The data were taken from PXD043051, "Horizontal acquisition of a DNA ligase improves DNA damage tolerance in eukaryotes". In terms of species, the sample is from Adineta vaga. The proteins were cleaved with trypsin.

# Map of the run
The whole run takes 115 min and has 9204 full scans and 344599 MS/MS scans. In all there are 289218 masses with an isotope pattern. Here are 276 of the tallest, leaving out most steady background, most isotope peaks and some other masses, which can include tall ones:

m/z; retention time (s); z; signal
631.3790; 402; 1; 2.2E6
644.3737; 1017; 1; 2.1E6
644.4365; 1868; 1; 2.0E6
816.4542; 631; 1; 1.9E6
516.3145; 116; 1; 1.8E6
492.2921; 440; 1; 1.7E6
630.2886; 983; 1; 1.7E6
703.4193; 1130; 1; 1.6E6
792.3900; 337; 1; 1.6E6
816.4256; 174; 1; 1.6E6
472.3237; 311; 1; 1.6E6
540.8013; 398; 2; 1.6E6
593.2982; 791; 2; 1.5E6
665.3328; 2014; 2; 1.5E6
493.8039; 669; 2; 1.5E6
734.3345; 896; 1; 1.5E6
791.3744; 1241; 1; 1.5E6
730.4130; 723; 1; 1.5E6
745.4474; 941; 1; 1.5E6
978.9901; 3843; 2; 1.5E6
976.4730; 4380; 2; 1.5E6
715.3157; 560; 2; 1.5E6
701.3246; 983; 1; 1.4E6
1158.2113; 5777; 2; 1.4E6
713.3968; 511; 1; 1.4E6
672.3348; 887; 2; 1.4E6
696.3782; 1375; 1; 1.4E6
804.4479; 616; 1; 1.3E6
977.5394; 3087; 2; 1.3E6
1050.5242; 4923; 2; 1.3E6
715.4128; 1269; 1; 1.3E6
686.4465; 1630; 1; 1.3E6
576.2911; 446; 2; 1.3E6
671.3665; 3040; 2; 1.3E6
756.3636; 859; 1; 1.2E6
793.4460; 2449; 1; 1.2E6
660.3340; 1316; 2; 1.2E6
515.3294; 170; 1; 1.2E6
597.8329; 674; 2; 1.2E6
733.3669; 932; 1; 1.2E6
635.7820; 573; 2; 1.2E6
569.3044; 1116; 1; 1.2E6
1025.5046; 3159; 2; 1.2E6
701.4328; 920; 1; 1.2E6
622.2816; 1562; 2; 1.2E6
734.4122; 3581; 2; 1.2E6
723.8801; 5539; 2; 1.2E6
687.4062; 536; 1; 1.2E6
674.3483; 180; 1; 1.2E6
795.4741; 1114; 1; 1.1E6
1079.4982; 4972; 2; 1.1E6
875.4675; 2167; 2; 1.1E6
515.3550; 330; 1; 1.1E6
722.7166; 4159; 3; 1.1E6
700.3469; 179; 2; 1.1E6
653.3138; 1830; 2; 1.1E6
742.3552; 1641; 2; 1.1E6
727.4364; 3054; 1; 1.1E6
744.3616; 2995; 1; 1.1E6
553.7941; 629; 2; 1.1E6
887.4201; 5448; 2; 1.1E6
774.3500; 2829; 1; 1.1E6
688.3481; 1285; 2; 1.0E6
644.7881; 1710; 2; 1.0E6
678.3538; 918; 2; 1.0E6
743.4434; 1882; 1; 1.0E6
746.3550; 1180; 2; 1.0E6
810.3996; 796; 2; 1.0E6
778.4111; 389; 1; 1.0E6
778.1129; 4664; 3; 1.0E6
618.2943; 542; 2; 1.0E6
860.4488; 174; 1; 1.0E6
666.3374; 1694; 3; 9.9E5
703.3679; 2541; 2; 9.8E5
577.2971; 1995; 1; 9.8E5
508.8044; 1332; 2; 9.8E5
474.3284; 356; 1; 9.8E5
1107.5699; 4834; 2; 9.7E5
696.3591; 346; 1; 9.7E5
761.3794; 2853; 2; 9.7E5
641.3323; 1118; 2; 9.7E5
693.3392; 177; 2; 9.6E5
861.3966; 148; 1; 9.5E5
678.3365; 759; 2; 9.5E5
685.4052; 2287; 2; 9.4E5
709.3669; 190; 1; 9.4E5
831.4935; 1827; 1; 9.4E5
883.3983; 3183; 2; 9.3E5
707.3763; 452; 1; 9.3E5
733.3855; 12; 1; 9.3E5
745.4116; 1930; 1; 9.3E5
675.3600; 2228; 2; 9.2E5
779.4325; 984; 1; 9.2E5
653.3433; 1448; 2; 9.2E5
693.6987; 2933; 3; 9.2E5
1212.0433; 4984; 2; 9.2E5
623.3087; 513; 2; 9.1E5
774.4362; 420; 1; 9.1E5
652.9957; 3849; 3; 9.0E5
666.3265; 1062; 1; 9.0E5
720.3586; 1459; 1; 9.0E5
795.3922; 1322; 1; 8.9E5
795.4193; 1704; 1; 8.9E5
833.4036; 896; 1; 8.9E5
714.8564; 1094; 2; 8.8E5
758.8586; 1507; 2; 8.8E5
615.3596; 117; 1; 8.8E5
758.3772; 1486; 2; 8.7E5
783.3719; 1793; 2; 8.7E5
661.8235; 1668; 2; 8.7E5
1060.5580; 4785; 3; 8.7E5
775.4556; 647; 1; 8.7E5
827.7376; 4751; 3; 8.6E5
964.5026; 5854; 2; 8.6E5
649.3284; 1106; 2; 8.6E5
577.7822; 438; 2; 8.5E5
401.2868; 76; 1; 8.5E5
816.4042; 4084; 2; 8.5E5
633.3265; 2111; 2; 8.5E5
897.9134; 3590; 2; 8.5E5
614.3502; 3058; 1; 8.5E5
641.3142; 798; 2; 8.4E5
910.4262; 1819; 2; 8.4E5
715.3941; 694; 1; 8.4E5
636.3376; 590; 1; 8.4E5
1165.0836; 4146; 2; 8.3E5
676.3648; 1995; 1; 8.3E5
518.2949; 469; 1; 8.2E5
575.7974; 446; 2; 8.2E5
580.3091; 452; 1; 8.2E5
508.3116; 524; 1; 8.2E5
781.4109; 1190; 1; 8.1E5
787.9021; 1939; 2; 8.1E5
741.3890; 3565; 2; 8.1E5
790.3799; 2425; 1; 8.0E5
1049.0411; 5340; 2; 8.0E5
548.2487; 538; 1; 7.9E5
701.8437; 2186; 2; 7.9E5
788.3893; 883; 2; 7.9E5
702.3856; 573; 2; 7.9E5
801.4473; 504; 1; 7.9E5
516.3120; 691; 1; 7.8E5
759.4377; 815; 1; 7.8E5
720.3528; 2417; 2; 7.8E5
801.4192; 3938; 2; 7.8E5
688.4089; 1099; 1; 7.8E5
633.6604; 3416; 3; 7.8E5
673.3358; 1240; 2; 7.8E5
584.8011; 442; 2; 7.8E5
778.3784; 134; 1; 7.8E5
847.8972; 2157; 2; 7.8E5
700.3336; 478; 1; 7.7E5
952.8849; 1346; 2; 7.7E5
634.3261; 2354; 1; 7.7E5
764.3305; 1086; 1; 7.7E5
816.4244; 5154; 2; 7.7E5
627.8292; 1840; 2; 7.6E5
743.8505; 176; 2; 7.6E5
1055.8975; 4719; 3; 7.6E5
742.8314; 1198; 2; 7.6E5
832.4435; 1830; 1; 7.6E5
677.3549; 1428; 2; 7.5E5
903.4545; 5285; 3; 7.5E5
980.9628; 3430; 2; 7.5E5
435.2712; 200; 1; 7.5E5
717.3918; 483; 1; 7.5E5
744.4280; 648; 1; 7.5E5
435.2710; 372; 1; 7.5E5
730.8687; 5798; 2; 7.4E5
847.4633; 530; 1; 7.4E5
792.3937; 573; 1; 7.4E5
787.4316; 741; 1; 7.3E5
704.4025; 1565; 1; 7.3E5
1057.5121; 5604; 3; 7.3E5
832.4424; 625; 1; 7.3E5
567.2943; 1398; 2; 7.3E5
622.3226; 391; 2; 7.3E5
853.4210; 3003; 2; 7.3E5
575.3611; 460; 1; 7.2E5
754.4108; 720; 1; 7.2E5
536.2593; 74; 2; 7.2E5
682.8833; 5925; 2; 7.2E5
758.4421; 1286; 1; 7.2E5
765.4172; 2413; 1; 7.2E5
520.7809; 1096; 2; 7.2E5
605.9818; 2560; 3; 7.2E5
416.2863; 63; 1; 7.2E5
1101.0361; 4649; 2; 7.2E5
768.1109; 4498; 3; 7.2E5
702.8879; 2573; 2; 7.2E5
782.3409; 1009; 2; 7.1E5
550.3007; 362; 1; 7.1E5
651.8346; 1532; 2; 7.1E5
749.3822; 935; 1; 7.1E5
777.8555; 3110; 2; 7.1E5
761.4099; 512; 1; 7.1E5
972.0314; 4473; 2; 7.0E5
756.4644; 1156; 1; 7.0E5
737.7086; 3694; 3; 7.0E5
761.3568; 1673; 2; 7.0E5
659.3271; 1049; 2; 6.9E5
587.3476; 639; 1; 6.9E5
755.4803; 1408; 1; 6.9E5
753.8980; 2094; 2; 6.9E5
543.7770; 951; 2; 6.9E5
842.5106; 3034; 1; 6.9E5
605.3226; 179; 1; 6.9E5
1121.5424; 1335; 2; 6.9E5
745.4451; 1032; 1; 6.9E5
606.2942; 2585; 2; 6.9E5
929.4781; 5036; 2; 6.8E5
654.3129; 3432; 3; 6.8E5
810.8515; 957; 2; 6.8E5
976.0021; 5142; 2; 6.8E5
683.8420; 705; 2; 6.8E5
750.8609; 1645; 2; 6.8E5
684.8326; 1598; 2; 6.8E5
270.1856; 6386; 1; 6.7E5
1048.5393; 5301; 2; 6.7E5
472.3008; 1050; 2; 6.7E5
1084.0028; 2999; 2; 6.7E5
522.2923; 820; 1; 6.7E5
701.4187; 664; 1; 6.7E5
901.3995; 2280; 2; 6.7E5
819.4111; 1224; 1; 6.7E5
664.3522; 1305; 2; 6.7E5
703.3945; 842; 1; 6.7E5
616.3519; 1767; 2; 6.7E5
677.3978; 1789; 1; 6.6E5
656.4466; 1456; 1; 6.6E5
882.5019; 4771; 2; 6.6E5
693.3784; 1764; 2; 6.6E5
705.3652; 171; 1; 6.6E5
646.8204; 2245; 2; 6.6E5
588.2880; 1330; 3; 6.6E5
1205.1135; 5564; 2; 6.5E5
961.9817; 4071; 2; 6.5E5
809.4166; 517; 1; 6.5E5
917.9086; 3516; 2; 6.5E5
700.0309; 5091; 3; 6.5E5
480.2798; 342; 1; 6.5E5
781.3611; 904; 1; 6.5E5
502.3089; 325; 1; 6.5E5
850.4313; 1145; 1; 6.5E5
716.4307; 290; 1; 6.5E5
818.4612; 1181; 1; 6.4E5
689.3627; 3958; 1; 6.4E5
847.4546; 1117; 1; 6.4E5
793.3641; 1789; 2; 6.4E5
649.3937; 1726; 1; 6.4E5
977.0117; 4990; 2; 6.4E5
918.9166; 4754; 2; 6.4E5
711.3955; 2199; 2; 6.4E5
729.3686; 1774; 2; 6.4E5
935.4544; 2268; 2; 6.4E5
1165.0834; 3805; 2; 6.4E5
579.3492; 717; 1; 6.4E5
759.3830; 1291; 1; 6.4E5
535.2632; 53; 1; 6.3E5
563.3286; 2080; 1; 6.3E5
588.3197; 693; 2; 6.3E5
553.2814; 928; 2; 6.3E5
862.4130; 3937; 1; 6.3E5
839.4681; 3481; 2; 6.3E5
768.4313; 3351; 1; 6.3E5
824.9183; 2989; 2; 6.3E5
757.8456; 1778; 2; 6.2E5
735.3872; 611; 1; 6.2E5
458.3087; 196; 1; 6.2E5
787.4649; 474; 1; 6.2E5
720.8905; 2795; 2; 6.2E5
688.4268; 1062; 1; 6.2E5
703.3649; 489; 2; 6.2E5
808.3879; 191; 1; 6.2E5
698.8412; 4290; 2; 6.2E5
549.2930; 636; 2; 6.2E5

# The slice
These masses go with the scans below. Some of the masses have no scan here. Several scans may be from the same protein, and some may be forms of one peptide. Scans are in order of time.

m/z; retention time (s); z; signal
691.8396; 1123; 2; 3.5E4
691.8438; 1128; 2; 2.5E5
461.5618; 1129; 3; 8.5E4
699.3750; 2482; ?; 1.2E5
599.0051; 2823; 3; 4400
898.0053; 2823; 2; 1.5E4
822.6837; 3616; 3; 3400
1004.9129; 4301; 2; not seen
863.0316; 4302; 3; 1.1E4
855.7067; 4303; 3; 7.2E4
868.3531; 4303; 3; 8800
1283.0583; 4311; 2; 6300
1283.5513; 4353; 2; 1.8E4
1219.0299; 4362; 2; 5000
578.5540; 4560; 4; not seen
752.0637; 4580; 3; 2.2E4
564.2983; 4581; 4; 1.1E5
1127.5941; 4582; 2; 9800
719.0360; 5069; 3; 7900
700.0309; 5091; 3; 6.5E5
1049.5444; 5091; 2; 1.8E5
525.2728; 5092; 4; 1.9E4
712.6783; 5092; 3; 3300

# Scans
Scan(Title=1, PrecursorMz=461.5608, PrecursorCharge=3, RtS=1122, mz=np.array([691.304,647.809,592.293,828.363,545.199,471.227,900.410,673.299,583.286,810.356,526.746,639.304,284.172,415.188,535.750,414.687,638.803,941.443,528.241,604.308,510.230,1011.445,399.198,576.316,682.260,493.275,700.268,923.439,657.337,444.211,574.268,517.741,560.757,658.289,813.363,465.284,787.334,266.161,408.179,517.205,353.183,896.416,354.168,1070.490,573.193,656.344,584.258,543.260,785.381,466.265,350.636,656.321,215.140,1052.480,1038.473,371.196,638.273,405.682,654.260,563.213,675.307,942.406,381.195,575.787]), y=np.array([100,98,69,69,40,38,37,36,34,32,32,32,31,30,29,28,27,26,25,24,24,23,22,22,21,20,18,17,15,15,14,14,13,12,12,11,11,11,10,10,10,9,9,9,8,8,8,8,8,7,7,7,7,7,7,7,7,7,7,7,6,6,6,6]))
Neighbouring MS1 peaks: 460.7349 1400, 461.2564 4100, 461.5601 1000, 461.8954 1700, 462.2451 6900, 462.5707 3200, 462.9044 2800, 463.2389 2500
Peak assignments: no assignments
Shortlist: none found

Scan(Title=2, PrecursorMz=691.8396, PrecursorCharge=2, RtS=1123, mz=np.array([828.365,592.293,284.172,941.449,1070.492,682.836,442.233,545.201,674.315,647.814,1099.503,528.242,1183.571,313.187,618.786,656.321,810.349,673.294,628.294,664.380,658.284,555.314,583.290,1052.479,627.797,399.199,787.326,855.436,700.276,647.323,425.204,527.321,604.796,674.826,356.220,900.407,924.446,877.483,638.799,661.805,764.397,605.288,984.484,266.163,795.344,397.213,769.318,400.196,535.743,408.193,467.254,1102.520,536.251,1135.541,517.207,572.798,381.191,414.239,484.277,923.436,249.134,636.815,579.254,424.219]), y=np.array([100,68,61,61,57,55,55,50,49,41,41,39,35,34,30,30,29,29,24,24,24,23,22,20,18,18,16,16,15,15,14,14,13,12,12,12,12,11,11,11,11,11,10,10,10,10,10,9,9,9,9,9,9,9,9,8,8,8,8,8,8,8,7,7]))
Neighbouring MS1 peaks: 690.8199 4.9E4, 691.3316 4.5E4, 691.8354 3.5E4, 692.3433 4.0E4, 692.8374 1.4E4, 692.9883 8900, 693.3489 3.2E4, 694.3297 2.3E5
Peak assignments: no assignments
Shortlist: unknown

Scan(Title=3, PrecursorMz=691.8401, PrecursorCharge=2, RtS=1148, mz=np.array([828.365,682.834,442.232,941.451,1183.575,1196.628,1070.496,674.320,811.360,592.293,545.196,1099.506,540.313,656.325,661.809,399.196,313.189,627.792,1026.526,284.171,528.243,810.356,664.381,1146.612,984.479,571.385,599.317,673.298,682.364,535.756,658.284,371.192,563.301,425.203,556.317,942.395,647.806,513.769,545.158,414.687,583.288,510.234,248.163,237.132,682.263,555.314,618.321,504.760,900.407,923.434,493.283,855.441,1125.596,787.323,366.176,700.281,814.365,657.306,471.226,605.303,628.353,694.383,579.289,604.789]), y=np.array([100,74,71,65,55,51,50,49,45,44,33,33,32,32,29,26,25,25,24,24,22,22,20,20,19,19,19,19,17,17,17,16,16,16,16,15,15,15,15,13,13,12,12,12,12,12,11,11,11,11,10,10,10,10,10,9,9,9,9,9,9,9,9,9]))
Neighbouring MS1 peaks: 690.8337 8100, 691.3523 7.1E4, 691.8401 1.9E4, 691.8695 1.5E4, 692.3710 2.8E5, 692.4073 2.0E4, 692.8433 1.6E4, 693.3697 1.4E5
Peak assignments: no assignments
Shortlist: no confident match

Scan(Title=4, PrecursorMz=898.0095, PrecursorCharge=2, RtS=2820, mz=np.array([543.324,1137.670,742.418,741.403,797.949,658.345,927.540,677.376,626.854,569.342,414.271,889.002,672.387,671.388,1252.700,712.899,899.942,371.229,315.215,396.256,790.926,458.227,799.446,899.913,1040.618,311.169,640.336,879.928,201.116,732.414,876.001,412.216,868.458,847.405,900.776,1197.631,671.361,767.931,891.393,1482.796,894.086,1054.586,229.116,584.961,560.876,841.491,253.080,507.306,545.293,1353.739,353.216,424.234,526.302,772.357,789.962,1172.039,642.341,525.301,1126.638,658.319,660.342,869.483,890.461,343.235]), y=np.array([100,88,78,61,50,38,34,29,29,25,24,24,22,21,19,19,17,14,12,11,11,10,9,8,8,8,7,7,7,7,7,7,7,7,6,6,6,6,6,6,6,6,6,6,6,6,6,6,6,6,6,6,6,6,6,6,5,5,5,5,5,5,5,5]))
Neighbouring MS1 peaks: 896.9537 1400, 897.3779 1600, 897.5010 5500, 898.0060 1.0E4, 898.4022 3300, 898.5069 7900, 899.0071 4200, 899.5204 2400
Peak assignments: 343.235 [a4+], 353.216 [b4-H2O+], 371.229 [b4+], 525.301 [b6-H2O+], 526.302 [y5-NH3+], 543.324 [b6+], 569.342 [y10++], 626.854 [b12++], 640.336 [b7-H2O+], 658.345 [b7+], 671.388 [y6+], 677.376 [y12++], 712.899 [y13++], 732.414 [y14-H2O++], 741.403 [y14++], 742.418 [y7+], 797.949 [y15++], 889.002 [p-H2O++], 927.540 [y8+], 1040.618 [y9+], 1137.670 [y10+], 1252.700 [b12+], 1353.739 [y12+]
Shortlist:
1. SILGATDPIK(cam)AQPGTIR [0.75]
2. other [0.25]
Protein: Nucleoside diphosphate kinase (EDS130_LOCUS18344, A0A814LTX5, Adineta ricciae), if the peptide is right

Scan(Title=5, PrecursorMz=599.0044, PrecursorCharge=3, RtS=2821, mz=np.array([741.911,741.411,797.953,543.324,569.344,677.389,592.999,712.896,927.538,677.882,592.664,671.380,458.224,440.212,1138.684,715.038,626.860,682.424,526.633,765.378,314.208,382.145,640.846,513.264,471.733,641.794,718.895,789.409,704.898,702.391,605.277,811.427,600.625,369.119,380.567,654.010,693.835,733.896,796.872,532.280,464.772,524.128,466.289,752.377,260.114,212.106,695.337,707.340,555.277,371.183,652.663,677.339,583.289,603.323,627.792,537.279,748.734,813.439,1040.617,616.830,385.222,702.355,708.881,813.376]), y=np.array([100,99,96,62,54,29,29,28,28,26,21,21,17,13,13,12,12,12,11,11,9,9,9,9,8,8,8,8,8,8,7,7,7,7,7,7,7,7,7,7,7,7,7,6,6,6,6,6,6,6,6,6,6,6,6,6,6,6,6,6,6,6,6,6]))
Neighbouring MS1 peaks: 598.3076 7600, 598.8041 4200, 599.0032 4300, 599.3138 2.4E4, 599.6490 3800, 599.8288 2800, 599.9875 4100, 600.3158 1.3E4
Peak assignments: 314.208 [b3+], 385.222 [K(cam)AQ internal], 543.324 [b6+], 569.344 [y10++], 592.999 [p-H2O+++], 626.860 [b12++], 671.380 [y6+], 677.389 [y12++], 712.896 [y13++], 741.411 [y14++], 741.911 [y14++ 13C], 797.953 [y15++], 927.538 [y8+], 1040.617 [y9+]
Shortlist:
1. SILGATDPIK(cam)AQPGTIR [0.75]
2. other [0.25]
Protein: Nucleoside diphosphate kinase (EDS130_LOCUS18344, A0A814LTX5, Adineta ricciae), if the peptide is right

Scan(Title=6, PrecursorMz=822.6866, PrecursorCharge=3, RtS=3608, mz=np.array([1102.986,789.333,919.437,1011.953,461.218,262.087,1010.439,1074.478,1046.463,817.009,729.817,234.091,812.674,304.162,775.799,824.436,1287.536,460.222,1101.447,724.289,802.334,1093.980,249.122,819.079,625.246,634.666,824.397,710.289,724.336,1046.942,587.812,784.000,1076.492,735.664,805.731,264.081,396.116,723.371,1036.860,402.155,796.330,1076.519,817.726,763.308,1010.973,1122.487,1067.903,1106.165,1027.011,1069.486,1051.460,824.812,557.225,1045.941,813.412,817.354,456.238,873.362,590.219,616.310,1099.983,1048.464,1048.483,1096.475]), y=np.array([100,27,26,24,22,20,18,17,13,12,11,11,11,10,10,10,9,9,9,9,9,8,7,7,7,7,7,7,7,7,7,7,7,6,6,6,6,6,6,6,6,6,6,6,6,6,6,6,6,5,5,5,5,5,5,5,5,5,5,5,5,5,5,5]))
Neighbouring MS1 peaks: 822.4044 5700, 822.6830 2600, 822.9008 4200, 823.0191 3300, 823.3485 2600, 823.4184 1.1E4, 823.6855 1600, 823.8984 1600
Peak assignments: no assignments
Shortlist: unassigned

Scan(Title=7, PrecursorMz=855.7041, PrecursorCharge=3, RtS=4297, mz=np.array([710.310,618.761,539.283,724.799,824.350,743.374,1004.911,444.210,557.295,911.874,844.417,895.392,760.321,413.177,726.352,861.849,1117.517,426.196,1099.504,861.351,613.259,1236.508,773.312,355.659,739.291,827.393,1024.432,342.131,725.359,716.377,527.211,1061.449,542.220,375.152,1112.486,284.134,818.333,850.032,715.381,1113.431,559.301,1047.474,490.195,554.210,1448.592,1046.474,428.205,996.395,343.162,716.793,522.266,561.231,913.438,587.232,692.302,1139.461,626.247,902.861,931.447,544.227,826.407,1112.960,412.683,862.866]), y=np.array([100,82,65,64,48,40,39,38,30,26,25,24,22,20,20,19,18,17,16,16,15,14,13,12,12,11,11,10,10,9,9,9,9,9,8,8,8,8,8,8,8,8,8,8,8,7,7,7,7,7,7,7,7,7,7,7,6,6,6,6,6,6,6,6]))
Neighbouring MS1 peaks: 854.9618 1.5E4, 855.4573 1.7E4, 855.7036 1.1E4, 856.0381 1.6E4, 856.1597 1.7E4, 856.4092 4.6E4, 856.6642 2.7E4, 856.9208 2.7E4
Peak assignments: 284.134 [y2+], 343.162 [b3+], 375.152 [TSDA internal], 413.177 [y3+], 426.196 [b4-H2O+], 444.210 [b4+], 490.195 [WTSD internal], 539.283 [b5-H2O+], 542.220 [y4+], 557.295 [b5+], 618.761 [y11++], 715.381 [a6+], 724.799 [y13++], 725.359 [b6-H2O+], 726.352 [b6-NH3+], 743.374 [b6+], 760.321 [y14++], 826.407 [b7-H2O+], 827.393 [b7-NH3+], 844.417 [b7+], 850.032 [p-NH3+++], 861.351 [y16++], 861.849 [y16++ 13C], 902.861 [y17-H2O++], 911.874 [y17++], 913.438 [b8-H2O+], 931.447 [b8+], 996.395 [y18-NH3++], 1004.911 [y18++], 1046.474 [b9+], 1047.474 [b9+ 13C], 1061.449 [y19++], 1099.504 [b10-H2O+], 1117.517 [b10+], 1236.508 [y11+], 1448.592 [y13+]
Shortlist:
1. DNLTLWTSDAPDADEANPPEEHQ [0.99]
Protein: 14-3-3 domain-containing protein (BJG266_LOCUS13624, A0A814XEX3, Adineta steineri)

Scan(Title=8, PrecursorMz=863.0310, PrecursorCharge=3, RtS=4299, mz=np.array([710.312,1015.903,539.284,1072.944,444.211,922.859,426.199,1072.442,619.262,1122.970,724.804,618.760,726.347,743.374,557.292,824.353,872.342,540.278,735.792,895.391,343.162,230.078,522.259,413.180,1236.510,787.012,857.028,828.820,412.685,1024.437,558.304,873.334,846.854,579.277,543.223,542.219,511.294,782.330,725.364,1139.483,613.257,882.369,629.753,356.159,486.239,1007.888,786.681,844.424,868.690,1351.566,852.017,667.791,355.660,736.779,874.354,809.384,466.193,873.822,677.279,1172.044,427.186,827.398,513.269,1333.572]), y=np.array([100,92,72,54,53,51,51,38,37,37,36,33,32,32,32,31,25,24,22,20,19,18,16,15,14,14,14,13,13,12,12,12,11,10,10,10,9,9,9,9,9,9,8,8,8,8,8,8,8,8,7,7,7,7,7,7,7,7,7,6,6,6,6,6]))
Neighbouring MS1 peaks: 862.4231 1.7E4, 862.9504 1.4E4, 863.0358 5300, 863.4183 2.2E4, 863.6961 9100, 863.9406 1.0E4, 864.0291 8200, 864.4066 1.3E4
Relative to scan 7, the neutral mass is about 21.98 Da heavier. The peaks in common include that scan's b5+, b6+, b7+, y3+, y4+, y11+, y11++ and y13++. Shifted by that mass, divided by the ion's charge: that scan's b10+ to 1139.483, y16++ to 872.342, y17++ to 922.859, y18++ to 1015.903, y19++ to 1072.442.
Peak assignments: 230.078 [b2+], 343.162 [b3+], 413.180 [y3+], 426.199 [b4-H2O+], 427.186 [b4-NH3+], 444.211 [b4+], 539.284 [b5-H2O+], 542.219 [y4+], 557.292 [b5+], 618.760 [y11++], 619.262 [y11++ 13C], 724.804 [y13++], 725.364 [b6-H2O+], 726.347 [b6-NH3+], 743.374 [b6+], 786.681 [y21+++], 787.012 [y21+++ 13C], 827.398 [b7-NH3+], 828.820 [y15++], 844.424 [b7+], 857.028 [p-H2O+++], 872.342 [y16++], 922.859 [y17++], 1015.903 [y18++], 1072.442 [y19++], 1072.944 [y19++ 13C], 1122.970 [y20++], 1139.483 [b10+], 1236.510 [y11+], 1333.572 [b12-H2O+], 1351.566 [b12+]
Shortlist:
1. DNLTLWTSDAPDADEANPPEEHQ + a sodium ion in place of a proton (+21.982 Da) (site open) [0.90]
Protein: 14-3-3 domain-containing protein (BJG266_LOCUS13624, A0A814XEX3, Adineta steineri)

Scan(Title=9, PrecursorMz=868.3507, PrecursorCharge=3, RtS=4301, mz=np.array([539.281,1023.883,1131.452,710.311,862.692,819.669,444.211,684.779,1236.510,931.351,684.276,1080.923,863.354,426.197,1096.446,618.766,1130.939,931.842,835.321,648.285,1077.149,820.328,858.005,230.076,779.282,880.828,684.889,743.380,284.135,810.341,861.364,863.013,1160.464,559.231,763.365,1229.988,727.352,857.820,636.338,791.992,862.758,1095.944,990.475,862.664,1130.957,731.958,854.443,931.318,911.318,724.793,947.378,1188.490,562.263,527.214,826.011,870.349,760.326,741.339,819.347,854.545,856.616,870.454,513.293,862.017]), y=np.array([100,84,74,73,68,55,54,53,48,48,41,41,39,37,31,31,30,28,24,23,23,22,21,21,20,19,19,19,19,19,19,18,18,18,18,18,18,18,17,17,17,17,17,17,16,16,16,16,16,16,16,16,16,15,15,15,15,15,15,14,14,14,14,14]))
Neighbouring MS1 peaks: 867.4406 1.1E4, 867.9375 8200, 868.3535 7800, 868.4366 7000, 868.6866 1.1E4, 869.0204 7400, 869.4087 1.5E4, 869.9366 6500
Peak assignments: 230.076 [b2+], 284.135 [y2+], 426.197 [b4-H2O+], 444.211 [b4+], 539.281 [b5-H2O+], 618.766 [y11++], 724.793 [y13++], 743.380 [b6+], 760.326 [y14++], 862.692 [p-NH3+++], 1023.883 [y18++], 1130.957 [y20++], 1236.510 [y11+]
Shortlist:
1. DNLTLWTSDAPDADEANPPEEHQ with a calcium ion in place of two protons (+37.947 Da); the site is not settled [0.40]
2. other [0.60]
Protein: 14-3-3 domain-containing protein (BJG266_LOCUS13624, A0A814XEX3, Adineta steineri), if the peptide is right

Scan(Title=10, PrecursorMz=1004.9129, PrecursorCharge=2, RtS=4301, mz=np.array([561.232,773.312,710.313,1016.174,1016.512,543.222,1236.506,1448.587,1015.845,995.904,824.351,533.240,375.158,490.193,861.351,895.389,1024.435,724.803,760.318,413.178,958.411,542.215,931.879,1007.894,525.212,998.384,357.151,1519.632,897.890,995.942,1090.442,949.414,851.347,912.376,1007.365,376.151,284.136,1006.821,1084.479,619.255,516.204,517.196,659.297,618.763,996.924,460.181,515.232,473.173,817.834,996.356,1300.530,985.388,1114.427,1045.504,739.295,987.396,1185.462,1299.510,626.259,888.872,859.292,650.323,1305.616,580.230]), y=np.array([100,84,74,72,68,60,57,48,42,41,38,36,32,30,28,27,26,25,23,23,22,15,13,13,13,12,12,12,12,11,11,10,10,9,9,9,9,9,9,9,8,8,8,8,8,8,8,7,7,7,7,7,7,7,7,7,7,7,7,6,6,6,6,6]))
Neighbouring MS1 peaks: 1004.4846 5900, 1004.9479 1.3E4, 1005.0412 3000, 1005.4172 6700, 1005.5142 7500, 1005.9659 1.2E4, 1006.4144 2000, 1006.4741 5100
Relative to scan 7, this peptide measures about 556.28 Da lighter. The peaks in common include that scan's y3+, y4+, y11+, y11++, y13+, y13++, y14++ and y16++. Moved by the same mass: scan 7's b9+ to 490.193 (b4+ here), b10+ to 561.232 (b5+ here).
Peak assignments: 284.136 [y2+], 357.151 [b3-H2O+], 413.178 [y3+], 490.193 [b4+], 533.240 [a5+], 542.215 [y4+], 543.222 [b5-H2O+], 561.232 [b5+], 618.763 [y11++], 724.803 [y13++], 760.318 [y14++], 773.312 [b7+], 817.834 [y15++], 861.351 [y16++], 931.879 [b17++], 995.904 [p-H2O++], 1236.506 [y11+], 1448.587 [y13+], 1519.632 [y14+]
Shortlist:
1. WTSDAPDADEANPPEEHQ [0.99]
Protein: 14-3-3 domain-containing protein (BJG266_LOCUS13624, A0A814XEX3, Adineta steineri)

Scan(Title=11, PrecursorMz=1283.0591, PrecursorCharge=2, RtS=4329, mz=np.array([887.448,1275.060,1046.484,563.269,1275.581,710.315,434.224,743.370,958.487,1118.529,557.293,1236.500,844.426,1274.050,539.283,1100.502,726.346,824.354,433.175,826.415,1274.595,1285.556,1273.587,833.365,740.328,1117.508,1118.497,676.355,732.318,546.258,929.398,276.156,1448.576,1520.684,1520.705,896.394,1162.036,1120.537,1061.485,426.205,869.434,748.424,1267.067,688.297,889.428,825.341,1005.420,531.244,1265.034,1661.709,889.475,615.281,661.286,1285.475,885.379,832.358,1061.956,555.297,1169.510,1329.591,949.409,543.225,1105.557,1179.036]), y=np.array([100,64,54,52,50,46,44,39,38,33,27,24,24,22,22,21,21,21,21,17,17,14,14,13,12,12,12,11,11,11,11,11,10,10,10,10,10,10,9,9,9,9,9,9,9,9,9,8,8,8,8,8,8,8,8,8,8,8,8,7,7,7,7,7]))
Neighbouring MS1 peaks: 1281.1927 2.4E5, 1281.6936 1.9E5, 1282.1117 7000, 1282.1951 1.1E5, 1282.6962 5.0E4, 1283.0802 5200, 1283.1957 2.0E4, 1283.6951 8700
Same neutral mass as scan 7, at another charge. The peaks in common include that scan's b5+, b6+, b7+, b9+, b10+, y11+ and y13+.
Peak assignments: 426.205 [b4-H2O+], 539.283 [b5-H2O+], 557.293 [b5+], 726.346 [b6-NH3+], 743.370 [b6+], 826.415 [b7-H2O+], 832.358 [y7-H2O+], 844.426 [b7+], 1046.484 [b9+], 1100.502 [b10-NH3+], 1117.508 [b10+], 1236.500 [y11+], 1274.050 [p-H2O++], 1329.591 [b12+], 1448.576 [y13+]
Shortlist:
1. DNLTLWTSDAPDADEANPPEEHQ [0.90]
Protein: 14-3-3 domain-containing protein (BJG266_LOCUS13624, A0A814XEX3, Adineta steineri)

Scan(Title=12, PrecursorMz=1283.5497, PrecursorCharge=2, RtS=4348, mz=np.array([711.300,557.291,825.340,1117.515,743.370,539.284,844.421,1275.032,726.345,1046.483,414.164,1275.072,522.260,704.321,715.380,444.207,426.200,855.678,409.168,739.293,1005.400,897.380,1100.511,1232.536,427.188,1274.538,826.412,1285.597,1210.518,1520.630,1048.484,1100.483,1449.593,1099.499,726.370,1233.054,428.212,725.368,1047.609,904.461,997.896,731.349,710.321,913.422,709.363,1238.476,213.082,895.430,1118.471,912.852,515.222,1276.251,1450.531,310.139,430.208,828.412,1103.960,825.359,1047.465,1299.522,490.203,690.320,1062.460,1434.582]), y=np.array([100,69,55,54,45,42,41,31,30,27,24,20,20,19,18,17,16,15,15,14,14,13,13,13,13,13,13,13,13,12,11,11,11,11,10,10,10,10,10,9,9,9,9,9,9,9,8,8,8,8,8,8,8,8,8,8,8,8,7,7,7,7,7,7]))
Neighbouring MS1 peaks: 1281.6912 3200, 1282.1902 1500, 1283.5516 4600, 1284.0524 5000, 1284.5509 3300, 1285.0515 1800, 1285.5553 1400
Peak assignments: 414.164 [y3+], 426.200 [b4-H2O+], 427.188 [b4-NH3+], 444.207 [b4+], 539.284 [b5-H2O+], 557.291 [b5+], 715.380 [a6+], 725.368 [b6-H2O+], 726.345 [b6-NH3+], 743.370 [b6+], 826.412 [b7-H2O+], 844.421 [b7+], 1005.400 [y18++], 1046.483 [b9+], 1099.499 [b10-H2O+], 1100.483 [b10-NH3+], 1100.511 [b10-H2O+ 13C], 1103.960 [y20-NH3++], 1117.515 [b10+], 1274.538 [p-H2O++], 1275.032 [p-NH3++], 1449.593 [y13+], 1520.630 [y14+]
Shortlist:
1. DNLTLWTSDAPDADEANPPEEHQ(deam) [0.50]
2. DNLTLWTSDAPDADEAN(deam)PPEEHQ [0.30]
3. other [0.20]
The site of the modification is ambiguous.
Protein: 14-3-3 domain-containing protein (BJG266_LOCUS13624, A0A814XEX3, Adineta steineri), if the peptide is right

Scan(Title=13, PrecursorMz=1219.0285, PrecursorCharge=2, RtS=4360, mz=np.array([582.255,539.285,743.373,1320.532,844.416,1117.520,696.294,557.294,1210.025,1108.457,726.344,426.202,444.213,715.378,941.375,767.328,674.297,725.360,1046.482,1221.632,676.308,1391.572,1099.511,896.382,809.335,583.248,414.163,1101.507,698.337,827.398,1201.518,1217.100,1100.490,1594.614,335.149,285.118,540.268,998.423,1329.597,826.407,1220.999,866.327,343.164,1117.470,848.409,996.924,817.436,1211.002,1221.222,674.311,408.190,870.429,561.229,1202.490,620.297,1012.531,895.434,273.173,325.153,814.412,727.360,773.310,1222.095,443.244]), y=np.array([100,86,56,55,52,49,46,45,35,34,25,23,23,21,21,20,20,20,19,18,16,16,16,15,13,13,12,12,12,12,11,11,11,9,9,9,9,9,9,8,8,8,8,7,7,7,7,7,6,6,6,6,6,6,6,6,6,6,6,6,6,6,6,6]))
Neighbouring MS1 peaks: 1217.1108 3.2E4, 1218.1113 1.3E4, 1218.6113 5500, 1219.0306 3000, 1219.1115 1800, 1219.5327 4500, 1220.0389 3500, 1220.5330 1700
Against scan 7, the neutral mass is about 128.05 Da lighter. Recurring here: scan 7's b3+, b4+, b5+, b6+, b7+, b9+ and b10+. Moved by the same mass, divided by the ion's charge: scan 7's y4+ to 414.163 (y3+ here), y11+ to 1108.457 (y10+ here), y13+ to 1320.532 (y12+ here), y14++ to 696.294 (y13++ here).
Peak assignments: 285.118 [y2+], 325.153 [b3-H2O+], 343.164 [b3+], 414.163 [y3+], 426.202 [b4-H2O+], 444.213 [b4+], 539.285 [b5-H2O+], 540.268 [b5-NH3+], 557.294 [b5+], 696.294 [y13++], 715.378 [a6+], 725.360 [b6-H2O+], 726.344 [b6-NH3+], 743.373 [b6+], 826.407 [b7-H2O+], 827.398 [b7-NH3+], 844.416 [b7+], 1046.482 [b9+], 1099.511 [b10-H2O+], 1100.490 [b10-NH3+], 1108.457 [y10+], 1117.520 [b10+], 1210.025 [p-H2O++], 1320.532 [y12+], 1329.597 [b12+], 1391.572 [y13+]
Shortlist:
1. DNLTLWTSDAPDADEANPPEEH [0.90]
Protein: 14-3-3 domain-containing protein (BJG266_LOCUS13624, A0A814XEX3, Adineta steineri)

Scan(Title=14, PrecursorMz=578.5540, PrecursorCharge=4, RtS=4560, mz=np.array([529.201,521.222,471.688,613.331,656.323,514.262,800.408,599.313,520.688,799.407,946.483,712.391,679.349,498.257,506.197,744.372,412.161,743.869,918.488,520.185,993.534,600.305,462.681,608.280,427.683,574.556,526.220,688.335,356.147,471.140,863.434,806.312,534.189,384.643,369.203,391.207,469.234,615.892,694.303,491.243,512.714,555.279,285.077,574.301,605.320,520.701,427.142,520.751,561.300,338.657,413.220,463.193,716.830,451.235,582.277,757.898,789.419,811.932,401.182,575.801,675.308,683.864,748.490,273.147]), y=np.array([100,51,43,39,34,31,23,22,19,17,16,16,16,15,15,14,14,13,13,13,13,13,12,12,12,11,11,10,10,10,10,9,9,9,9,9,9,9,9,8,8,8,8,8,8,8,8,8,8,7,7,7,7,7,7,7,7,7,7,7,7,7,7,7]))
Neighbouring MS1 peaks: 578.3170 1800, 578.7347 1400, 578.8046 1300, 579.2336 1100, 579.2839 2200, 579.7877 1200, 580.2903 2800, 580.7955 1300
Peak assignments: 356.147 [PEE internal], 391.207 [b6-H2O++], 401.182 [DVW internal], 498.257 [y3+], 514.262 [b4+], 574.301 [p-NH3++++], 574.556 [p-NH3++++ 13C], 582.277 [y4-NH3+], 599.313 [y4+], 605.320 [b14+++], 613.331 [b5+], 679.349 [b10++], 712.391 [y5+], 743.869 [b11++], 744.372 [b11++ 13C], 799.407 [b6+], 800.408 [b12++], 918.488 [a7+], 946.483 [b7+]
Shortlist:
1. REIDVWFK(cam)PEEILTWHR [0.65]
2. REIDVWFKPE(cam)EILTWHR [0.05]
3. other [0.30]
The site of the modification is ambiguous.
Protein: Nucleoside diphosphate kinase (EDS130_LOCUS18344, A0A814LTX5, Adineta ricciae), if the peptide is right

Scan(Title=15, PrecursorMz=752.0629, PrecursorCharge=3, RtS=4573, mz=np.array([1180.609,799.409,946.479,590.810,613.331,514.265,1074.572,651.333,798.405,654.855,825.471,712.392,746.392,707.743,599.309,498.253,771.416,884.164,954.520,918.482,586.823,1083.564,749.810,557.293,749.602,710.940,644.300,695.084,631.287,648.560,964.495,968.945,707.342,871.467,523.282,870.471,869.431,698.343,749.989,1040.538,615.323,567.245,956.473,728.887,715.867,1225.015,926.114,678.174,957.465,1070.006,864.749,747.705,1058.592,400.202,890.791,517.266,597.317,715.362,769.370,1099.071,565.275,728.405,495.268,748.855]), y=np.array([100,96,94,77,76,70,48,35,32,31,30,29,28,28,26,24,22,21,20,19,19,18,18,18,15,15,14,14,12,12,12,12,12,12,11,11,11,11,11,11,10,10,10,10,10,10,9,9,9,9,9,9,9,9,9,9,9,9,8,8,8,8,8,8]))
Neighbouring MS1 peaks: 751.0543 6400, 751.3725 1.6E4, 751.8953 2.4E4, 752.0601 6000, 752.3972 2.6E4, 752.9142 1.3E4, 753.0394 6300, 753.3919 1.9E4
Peak assignments: 400.202 [b6++], 498.253 [y3+], 514.265 [b4+], 590.810 [y9++], 599.309 [y4+], 613.331 [b5+], 654.855 [y10++], 712.392 [y5+], 715.362 [b11++], 715.867 [b11++ 13C], 728.405 [y11++], 746.392 [p-NH3+++], 771.416 [a6+], 799.409 [b6+], 825.471 [y6+], 870.471 [b14-NH3++], 918.482 [a7+], 946.479 [b7+], 954.520 [y7+], 1040.538 [b16++], 1074.572 [b8+], 1083.564 [y8+], 1180.609 [y9+]
Shortlist:
1. REIDVWFKPEEILTWHR [0.99]
Protein: Nucleoside diphosphate kinase (EDS130_LOCUS18344, A0A814LTX5, Adineta ricciae)

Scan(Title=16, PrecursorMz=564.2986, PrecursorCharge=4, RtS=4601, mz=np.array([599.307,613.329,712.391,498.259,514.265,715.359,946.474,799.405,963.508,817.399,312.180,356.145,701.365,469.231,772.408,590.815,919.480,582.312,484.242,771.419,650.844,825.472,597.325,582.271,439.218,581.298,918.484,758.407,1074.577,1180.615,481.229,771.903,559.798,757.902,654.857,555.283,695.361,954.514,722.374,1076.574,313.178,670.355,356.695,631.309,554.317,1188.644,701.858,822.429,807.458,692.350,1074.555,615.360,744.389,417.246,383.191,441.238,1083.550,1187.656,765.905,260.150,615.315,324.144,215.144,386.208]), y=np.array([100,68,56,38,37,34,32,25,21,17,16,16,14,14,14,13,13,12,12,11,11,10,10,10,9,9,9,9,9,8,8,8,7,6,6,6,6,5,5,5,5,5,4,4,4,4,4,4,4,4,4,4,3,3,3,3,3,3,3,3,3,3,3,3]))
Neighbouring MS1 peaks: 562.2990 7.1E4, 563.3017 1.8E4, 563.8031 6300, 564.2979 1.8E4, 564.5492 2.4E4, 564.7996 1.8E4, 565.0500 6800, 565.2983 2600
Same neutral mass as scan 15, in a different charge state and at about the same time. Recurring here: that scan's y4+, y5+, y6+, y7+, y8+, y9+, y9++ and y10++.
Peak assignments: 312.180 [y2+], 324.144 [WH internal], 356.145 [PEE internal], 356.695 [y5++], 469.231 [PEEI internal], 481.229 [y3-NH3+], 484.242 [KPEE internal], 498.259 [y3+], 514.265 [b4+], 559.798 [p-H2O++++], 581.298 [y4-H2O+], 582.271 [y4-NH3+], 582.312 [PEEIL internal], 590.815 [y9++], 599.307 [y4+], 613.329 [b5+], 650.844 [b10++], 654.857 [y10++], 695.361 [y5-NH3+], 712.391 [y5+], 715.359 [b11++], 771.419 [a6+], 771.903 [b12++], 772.408 [b12++ 13C], 799.405 [b6+], 807.458 [y6-H2O+], 825.472 [y6+], 918.484 [a7+], 919.480 [y14-H2O++], 946.474 [b7+], 954.514 [y7+], 963.508 [b15-NH3++], 1074.577 [b8+], 1083.550 [y8+], 1180.615 [y9+]
Shortlist:
1. REIDVWFKPEEILTWHR [0.99]
Protein: Nucleoside diphosphate kinase (EDS130_LOCUS18344, A0A814LTX5, Adineta ricciae)

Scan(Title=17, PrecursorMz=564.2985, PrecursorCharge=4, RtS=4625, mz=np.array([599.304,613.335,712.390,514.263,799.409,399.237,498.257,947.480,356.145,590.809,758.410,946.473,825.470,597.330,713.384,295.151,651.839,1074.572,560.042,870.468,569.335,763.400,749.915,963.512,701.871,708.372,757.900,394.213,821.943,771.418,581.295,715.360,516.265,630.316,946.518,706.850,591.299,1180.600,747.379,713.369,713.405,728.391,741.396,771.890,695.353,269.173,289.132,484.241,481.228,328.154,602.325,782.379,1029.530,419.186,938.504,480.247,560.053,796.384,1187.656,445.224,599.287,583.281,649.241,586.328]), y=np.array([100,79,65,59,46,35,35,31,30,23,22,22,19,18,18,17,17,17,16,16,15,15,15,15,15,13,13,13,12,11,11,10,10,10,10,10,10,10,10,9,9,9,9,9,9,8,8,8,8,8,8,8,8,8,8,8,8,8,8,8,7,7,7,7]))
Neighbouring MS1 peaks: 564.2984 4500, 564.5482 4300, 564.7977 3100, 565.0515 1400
The same precursor as scan 16 and at about the same time. Shared peaks include scan 16's b8+, b11++, y3+, y4+, y5+, y6+, y9+ and y9++.
Peak assignments: 295.151 [y2-NH3+], 356.145 [PEE internal], 394.213 [y9+++], 399.237 [b3+], 480.247 [y3-H2O+], 481.228 [y3-NH3+], 484.241 [KPEE internal], 498.257 [y3+], 514.263 [b4+], 560.042 [p-NH3++++], 581.295 [y4-H2O+], 590.809 [y9++], 599.304 [y4+], 613.335 [b5+], 695.353 [y5-NH3+], 706.850 [b11-NH3++], 712.390 [y5+], 715.360 [b11++], 728.391 [y11++], 771.418 [a6+], 782.379 [b6-NH3+], 799.409 [b6+], 825.470 [y6+], 946.473 [b7+], 1074.572 [b8+], 1180.600 [y9+]
Shortlist:
1. REIDVWFKPEEILTWHR [0.99]
Protein: Nucleoside diphosphate kinase (EDS130_LOCUS18344, A0A814LTX5, Adineta ricciae)

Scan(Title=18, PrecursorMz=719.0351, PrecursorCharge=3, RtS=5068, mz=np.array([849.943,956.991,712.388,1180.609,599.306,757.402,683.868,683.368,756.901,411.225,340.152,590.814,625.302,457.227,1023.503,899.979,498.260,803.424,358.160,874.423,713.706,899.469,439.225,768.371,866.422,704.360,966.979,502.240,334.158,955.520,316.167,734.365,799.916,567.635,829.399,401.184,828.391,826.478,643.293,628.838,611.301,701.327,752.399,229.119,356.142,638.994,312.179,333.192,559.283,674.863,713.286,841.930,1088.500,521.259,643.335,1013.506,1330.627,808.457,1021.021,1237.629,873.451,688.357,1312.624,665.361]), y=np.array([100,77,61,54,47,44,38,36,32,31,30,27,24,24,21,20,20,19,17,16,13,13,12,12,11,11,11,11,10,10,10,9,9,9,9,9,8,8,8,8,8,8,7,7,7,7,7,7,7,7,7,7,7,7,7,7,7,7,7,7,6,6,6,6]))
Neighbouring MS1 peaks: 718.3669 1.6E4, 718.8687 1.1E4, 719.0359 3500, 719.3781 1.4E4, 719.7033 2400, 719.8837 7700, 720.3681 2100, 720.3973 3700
Against scan 17, the neutral mass is about 99.08 Da lighter. Shared peaks include that scan's y3+, y4+, y5+, y9+ and y9++.
Peak assignments: 229.119 [ID internal], 312.179 [y2+], 333.192 [FK(cam) internal], 334.158 [WF internal], 340.152 [b3-H2O+], 356.142 [PEE internal], 358.160 [b3+], 401.184 [DVW internal], 439.225 [b4-H2O+], 457.227 [b4+], 498.260 [y3+], 559.283 [FK(cam)PE internal], 590.814 [y9++], 599.306 [y4+], 625.302 [b5-H2O+], 674.863 [y10-NH3++], 683.368 [y10++], 683.868 [y10++ 13C], 712.388 [y5+], 756.901 [y11++], 757.402 [y11++ 13C], 808.457 [y6-NH3+], 849.943 [y12++], 899.469 [y13++], 899.979 [y13++ 13C], 956.991 [y14++], 1180.609 [y9+], 1312.624 [b10-H2O+], 1330.627 [b10+]
Shortlist:
1. EIDVWFK(cam)PEEILTWHR [0.75]
2. other [0.25]
Protein: Nucleoside diphosphate kinase (EDS130_LOCUS18344, A0A814LTX5, Adineta ricciae), if the peptide is right

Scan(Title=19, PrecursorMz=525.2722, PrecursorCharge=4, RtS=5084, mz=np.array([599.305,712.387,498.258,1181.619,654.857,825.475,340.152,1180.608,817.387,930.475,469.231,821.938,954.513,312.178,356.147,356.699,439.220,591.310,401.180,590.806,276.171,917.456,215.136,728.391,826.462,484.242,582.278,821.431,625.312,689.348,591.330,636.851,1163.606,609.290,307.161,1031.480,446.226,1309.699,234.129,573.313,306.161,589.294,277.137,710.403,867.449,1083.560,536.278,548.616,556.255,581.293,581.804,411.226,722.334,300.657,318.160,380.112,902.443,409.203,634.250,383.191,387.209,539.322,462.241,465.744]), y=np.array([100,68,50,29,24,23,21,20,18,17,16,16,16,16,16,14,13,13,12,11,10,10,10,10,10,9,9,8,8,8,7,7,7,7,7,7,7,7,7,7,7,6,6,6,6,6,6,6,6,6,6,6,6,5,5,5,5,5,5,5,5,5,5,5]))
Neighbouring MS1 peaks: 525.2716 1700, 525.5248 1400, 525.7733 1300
Relative to scan 17, the neutral mass is about 156.11 Da lighter. Shared peaks include that scan's y3+, y4+, y5+, y6+, y9+, y9++ and y11++.
Peak assignments: 215.136 [a2+], 276.171 [FK internal], 312.178 [y2+], 340.152 [b3-H2O+], 356.147 [PEE internal], 356.699 [y5++], 401.180 [DVW internal], 439.220 [b4-H2O+], 469.231 [PEEI internal], 484.242 [KPEE internal], 498.258 [y3+], 581.293 [y4-H2O+], 581.804 [y9-H2O++], 582.278 [y4-NH3+], 590.806 [y9++], 591.310 [y9++ 13C], 599.305 [y4+], 654.857 [y10++], 712.387 [y5+], 728.391 [y11++], 821.431 [y12++], 825.475 [y6+], 954.513 [y7+], 1083.560 [y8+], 1180.608 [y9+], 1181.619 [y9+ 13C]
Shortlist:
1. EIDVWFKPEEILTWHR [0.99]
Protein: Nucleoside diphosphate kinase (EDS130_LOCUS18344, A0A814LTX5, Adineta ricciae)

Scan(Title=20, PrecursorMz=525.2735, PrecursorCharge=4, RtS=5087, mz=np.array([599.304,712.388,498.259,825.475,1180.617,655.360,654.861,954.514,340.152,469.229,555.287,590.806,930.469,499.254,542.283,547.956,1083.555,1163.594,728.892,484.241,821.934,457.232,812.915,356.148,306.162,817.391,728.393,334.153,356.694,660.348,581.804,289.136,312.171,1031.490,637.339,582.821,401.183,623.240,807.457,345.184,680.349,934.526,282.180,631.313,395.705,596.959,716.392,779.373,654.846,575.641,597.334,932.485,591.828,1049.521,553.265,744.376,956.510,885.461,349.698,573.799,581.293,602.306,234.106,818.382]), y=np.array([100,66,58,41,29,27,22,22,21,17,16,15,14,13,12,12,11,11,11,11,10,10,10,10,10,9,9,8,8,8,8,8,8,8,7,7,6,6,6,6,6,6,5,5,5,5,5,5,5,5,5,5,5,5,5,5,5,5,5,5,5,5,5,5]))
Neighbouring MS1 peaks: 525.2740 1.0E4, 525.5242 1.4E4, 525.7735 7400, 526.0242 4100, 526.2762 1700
The same precursor as scan 19 and at about the same time. Recurring here: scan 19's y5++, y6+, y7+, y8+, y9+, y9++, y10++ and y11++.
Peak assignments: 306.162 [WF-CO internal], 334.153 [WF internal], 340.152 [b3-H2O+], 356.148 [PEE internal], 356.694 [y5++], 401.183 [DVW internal], 457.232 [b4+], 469.229 [PEEI internal], 484.241 [KPEE internal], 498.259 [y3+], 499.254 [b8-H2O++], 542.283 [y8++], 547.956 [y12+++], 581.293 [y4-H2O+], 581.804 [y9-H2O++], 590.806 [y9++], 599.304 [y4+], 654.861 [y10++], 655.360 [y10++ 13C], 712.388 [y5+], 728.393 [y11++], 728.892 [y11++ 13C], 807.457 [y6-H2O+], 812.915 [y12-NH3++], 825.475 [y6+], 954.514 [y7+], 1083.555 [y8+], 1163.594 [y9-NH3+], 1180.617 [y9+]
Shortlist:
1. EIDVWFKPEEILTWHR [0.99]
Protein: Nucleoside diphosphate kinase (EDS130_LOCUS18344, A0A814LTX5, Adineta ricciae)

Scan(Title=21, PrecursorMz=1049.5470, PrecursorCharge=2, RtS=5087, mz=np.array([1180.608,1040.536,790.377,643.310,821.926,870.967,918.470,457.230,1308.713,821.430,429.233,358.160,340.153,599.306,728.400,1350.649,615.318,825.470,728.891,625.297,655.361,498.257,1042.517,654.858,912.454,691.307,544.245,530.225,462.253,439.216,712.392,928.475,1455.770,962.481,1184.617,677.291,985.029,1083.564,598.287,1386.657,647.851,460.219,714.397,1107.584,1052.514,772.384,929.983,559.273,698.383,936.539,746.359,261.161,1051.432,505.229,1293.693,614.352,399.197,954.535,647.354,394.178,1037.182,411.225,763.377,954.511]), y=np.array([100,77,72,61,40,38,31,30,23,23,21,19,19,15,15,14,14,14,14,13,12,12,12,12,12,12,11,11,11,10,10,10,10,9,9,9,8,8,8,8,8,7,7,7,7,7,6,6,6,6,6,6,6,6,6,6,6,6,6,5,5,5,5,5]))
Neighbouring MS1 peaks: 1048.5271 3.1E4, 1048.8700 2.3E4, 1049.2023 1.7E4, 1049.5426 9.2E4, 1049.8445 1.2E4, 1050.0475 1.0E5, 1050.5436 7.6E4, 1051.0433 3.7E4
The same neutral mass as scan 20, at another charge and at about the same time. Recurring here: that scan's y4+, y5+, y6+, y7+, y8+, y9+, y10++ and y11++.
Peak assignments: 340.153 [b3-H2O+], 358.160 [b3+], 429.233 [a4+], 439.216 [b4-H2O+], 457.230 [b4+], 462.253 [WFK internal], 498.257 [y3+], 599.306 [y4+], 615.318 [a5+], 625.297 [b5-H2O+], 643.310 [b5+], 654.858 [y10++], 655.361 [y10++ 13C], 712.392 [y5+], 728.400 [y11++], 790.377 [b6+], 821.430 [y12++], 821.926 [y12++ 13C], 825.470 [y6+], 870.967 [y13++], 918.470 [b7+], 928.475 [y14++], 954.511 [y7+], 962.481 [b15++], 985.029 [y15++], 1040.536 [p-H2O++], 1083.564 [y8+], 1180.608 [y9+], 1308.713 [y10+], 1455.770 [y11+]
Shortlist:
1. EIDVWFKPEEILTWHR [0.99]
Protein: Nucleoside diphosphate kinase (EDS130_LOCUS18344, A0A814LTX5, Adineta ricciae)

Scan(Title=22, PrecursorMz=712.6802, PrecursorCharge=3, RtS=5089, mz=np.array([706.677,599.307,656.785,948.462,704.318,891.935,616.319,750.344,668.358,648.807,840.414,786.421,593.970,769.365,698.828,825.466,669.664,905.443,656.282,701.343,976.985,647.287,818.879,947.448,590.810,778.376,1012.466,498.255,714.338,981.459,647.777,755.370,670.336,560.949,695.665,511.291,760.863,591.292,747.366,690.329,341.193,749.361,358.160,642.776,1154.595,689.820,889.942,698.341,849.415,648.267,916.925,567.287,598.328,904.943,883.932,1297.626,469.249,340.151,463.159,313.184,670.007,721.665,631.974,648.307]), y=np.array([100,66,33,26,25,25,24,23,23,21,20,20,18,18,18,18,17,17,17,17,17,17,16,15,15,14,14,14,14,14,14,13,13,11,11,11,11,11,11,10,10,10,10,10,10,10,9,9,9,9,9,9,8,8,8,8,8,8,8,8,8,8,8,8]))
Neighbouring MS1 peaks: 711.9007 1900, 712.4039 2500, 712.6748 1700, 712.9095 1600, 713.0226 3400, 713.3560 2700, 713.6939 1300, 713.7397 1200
Against scan 21, the neutral mass is about 37.94 Da heavier. The peaks in common include scan 21's b3+, y3+, y4+ and y6+. Shifted by that mass, divided by the ion's charge: scan 21's b15++ to 981.459, y11++ to 747.366, y12++ to 840.414, y13++ to 889.942, y14++ to 947.448.
Peak assignments: 340.151 [b3-H2O+], 358.160 [b3+], 469.249 [y7-NH3++], 498.255 [y3+], 599.307 [y4+], 631.974 [y14+++], 647.287 [b10-H2O++], 647.777 [b10-NH3++], 656.282 [b10++], 669.664 [y15+++], 704.318 [b11-NH3++], 706.677 [p-H2O+++], 747.366 [y11++], 760.863 [b12-NH3++], 769.365 [b12++], 825.466 [y6+], 840.414 [y12++], 889.942 [y13++], 947.448 [y14++], 981.459 [b15++]
Shortlist:
1. EIDVWFKPEEILTWHR with a calcium ion in place of two protons (+37.947 Da) (unlocalised) [0.90]
Protein: Nucleoside diphosphate kinase (EDS130_LOCUS18344, A0A814LTX5, Adineta ricciae)

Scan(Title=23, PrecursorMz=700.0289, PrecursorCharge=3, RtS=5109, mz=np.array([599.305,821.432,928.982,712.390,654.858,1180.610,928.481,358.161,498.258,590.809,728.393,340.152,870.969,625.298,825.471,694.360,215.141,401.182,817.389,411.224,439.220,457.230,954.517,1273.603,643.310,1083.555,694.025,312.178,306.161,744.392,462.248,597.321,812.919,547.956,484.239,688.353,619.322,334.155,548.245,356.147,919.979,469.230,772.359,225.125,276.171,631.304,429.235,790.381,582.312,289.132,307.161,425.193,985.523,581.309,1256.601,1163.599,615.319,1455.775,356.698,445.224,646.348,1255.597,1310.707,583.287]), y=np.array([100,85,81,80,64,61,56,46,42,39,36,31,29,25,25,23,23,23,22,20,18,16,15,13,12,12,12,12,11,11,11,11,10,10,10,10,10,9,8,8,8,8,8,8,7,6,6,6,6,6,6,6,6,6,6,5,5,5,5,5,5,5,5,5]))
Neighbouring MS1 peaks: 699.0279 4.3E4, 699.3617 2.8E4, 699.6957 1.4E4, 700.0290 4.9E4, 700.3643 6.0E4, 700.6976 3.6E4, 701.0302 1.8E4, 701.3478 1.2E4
The same neutral mass as scan 20, at another charge and at about the same time. The peaks in common include scan 20's y5++, y6+, y7+, y8+, y9+, y9++, y10++ and y11++.
Peak assignments: 215.141 [a2+], 225.125 [b2-H2O+], 276.171 [FK internal], 306.161 [WF-CO internal], 312.178 [y2+], 334.155 [WF internal], 340.152 [b3-H2O+], 356.147 [PEE internal], 356.698 [y5++], 358.161 [b3+], 401.182 [DVW internal], 425.193 [TWH internal], 429.235 [a4+], 439.220 [b4-H2O+], 457.230 [b4+], 462.248 [WFK internal], 469.230 [PEEI internal], 484.239 [KPEE internal], 498.258 [y3+], 582.312 [PEEIL internal], 590.809 [y9++], 599.305 [y4+], 619.322 [y14+++], 625.298 [b5-H2O+], 643.310 [b5+], 646.348 [y10-NH3++], 654.858 [y10++], 694.025 [p-H2O+++], 694.360 [p-NH3+++], 712.390 [y5+], 728.393 [y11++], 790.381 [b6+], 812.919 [y12-NH3++], 821.432 [y12++], 825.471 [y6+], 870.969 [y13++], 928.481 [y14++], 928.982 [y14++ 13C], 954.517 [y7+], 1083.555 [y8+], 1180.610 [y9+], 1255.597 [b10-H2O+], 1256.601 [b10-H2O+ 13C], 1273.603 [b10+], 1455.775 [y11+]
Shortlist:
1. EIDVWFKPEEILTWHR [0.99]
Protein: Nucleoside diphosphate kinase (EDS130_LOCUS18344, A0A814LTX5, Adineta ricciae)

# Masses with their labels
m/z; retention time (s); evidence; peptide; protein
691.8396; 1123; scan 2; not assigned; -
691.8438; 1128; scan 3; not assigned; -
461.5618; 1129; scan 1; not assigned; -
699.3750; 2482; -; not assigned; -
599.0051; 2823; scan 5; SILGATDPIK(cam)AQPGTIR (uncertain); Nucleoside diphosphate kinase (A0A814LTX5), if the peptide is right
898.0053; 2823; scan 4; SILGATDPIK(cam)AQPGTIR (uncertain); Nucleoside diphosphate kinase (A0A814LTX5), if the peptide is right
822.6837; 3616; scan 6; not assigned; -
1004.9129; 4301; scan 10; WTSDAPDADEANPPEEHQ; 14-3-3 domain-containing protein (A0A814XEX3)
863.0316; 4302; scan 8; DNLTLWTSDAPDADEANPPEEHQ and a sodium ion in place of a proton (+21.982 Da), position not fixed by the fragments; 14-3-3 domain-containing protein (A0A814XEX3)
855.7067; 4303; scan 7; DNLTLWTSDAPDADEANPPEEHQ; 14-3-3 domain-containing protein (A0A814XEX3)
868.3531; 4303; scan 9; DNLTLWTSDAPDADEANPPEEHQ and a calcium ion in place of two protons (+37.947 Da), position not fixed by the fragments (only a guess); 14-3-3 domain-containing protein (A0A814XEX3), if the peptide is right
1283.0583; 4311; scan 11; DNLTLWTSDAPDADEANPPEEHQ; 14-3-3 domain-containing protein (A0A814XEX3)
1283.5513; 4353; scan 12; DNLTLWTSDAPDADEANPPEEHQ(deam) (only a guess); 14-3-3 domain-containing protein (A0A814XEX3), if the peptide is right
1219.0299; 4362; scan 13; DNLTLWTSDAPDADEANPPEEH; 14-3-3 domain-containing protein (A0A814XEX3)
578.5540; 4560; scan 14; REIDVWFK(cam)PEEILTWHR (uncertain); Nucleoside diphosphate kinase (A0A814LTX5), if the peptide is right
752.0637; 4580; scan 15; REIDVWFKPEEILTWHR; Nucleoside diphosphate kinase (A0A814LTX5)
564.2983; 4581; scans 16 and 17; REIDVWFKPEEILTWHR; Nucleoside diphosphate kinase (A0A814LTX5)
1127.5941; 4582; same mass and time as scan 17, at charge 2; REIDVWFKPEEILTWHR; Nucleoside diphosphate kinase (A0A814LTX5)
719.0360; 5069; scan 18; EIDVWFK(cam)PEEILTWHR (uncertain); Nucleoside diphosphate kinase (A0A814LTX5), if the peptide is right
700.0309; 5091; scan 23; EIDVWFKPEEILTWHR; Nucleoside diphosphate kinase (A0A814LTX5)
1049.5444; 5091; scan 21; EIDVWFKPEEILTWHR; Nucleoside diphosphate kinase (A0A814LTX5)
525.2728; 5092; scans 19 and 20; EIDVWFKPEEILTWHR; Nucleoside diphosphate kinase (A0A814LTX5)
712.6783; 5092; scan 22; EIDVWFKPEEILTWHR + a calcium ion in place of two protons (+37.947 Da) (site open); Nucleoside diphosphate kinase (A0A814LTX5)

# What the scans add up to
- Scans 7, 8, 10, 11 and 13: 3 peptides of 14-3-3 domain-containing protein (BJG266_LOCUS13624, A0A814XEX3, Adineta steineri). These scans cover residues 224-246 of its 246 residues. Scans 9 and 12 may belong here too.
- Scans 15, 16, 17, 19, 20, 21, 22 and 23: 2 peptides of Nucleoside diphosphate kinase (EDS130_LOCUS18344, A0A814LTX5, Adineta ricciae). These scans cover residues 129-145 of its 157 residues. Scans 4, 5, 14 and 18 may belong here too.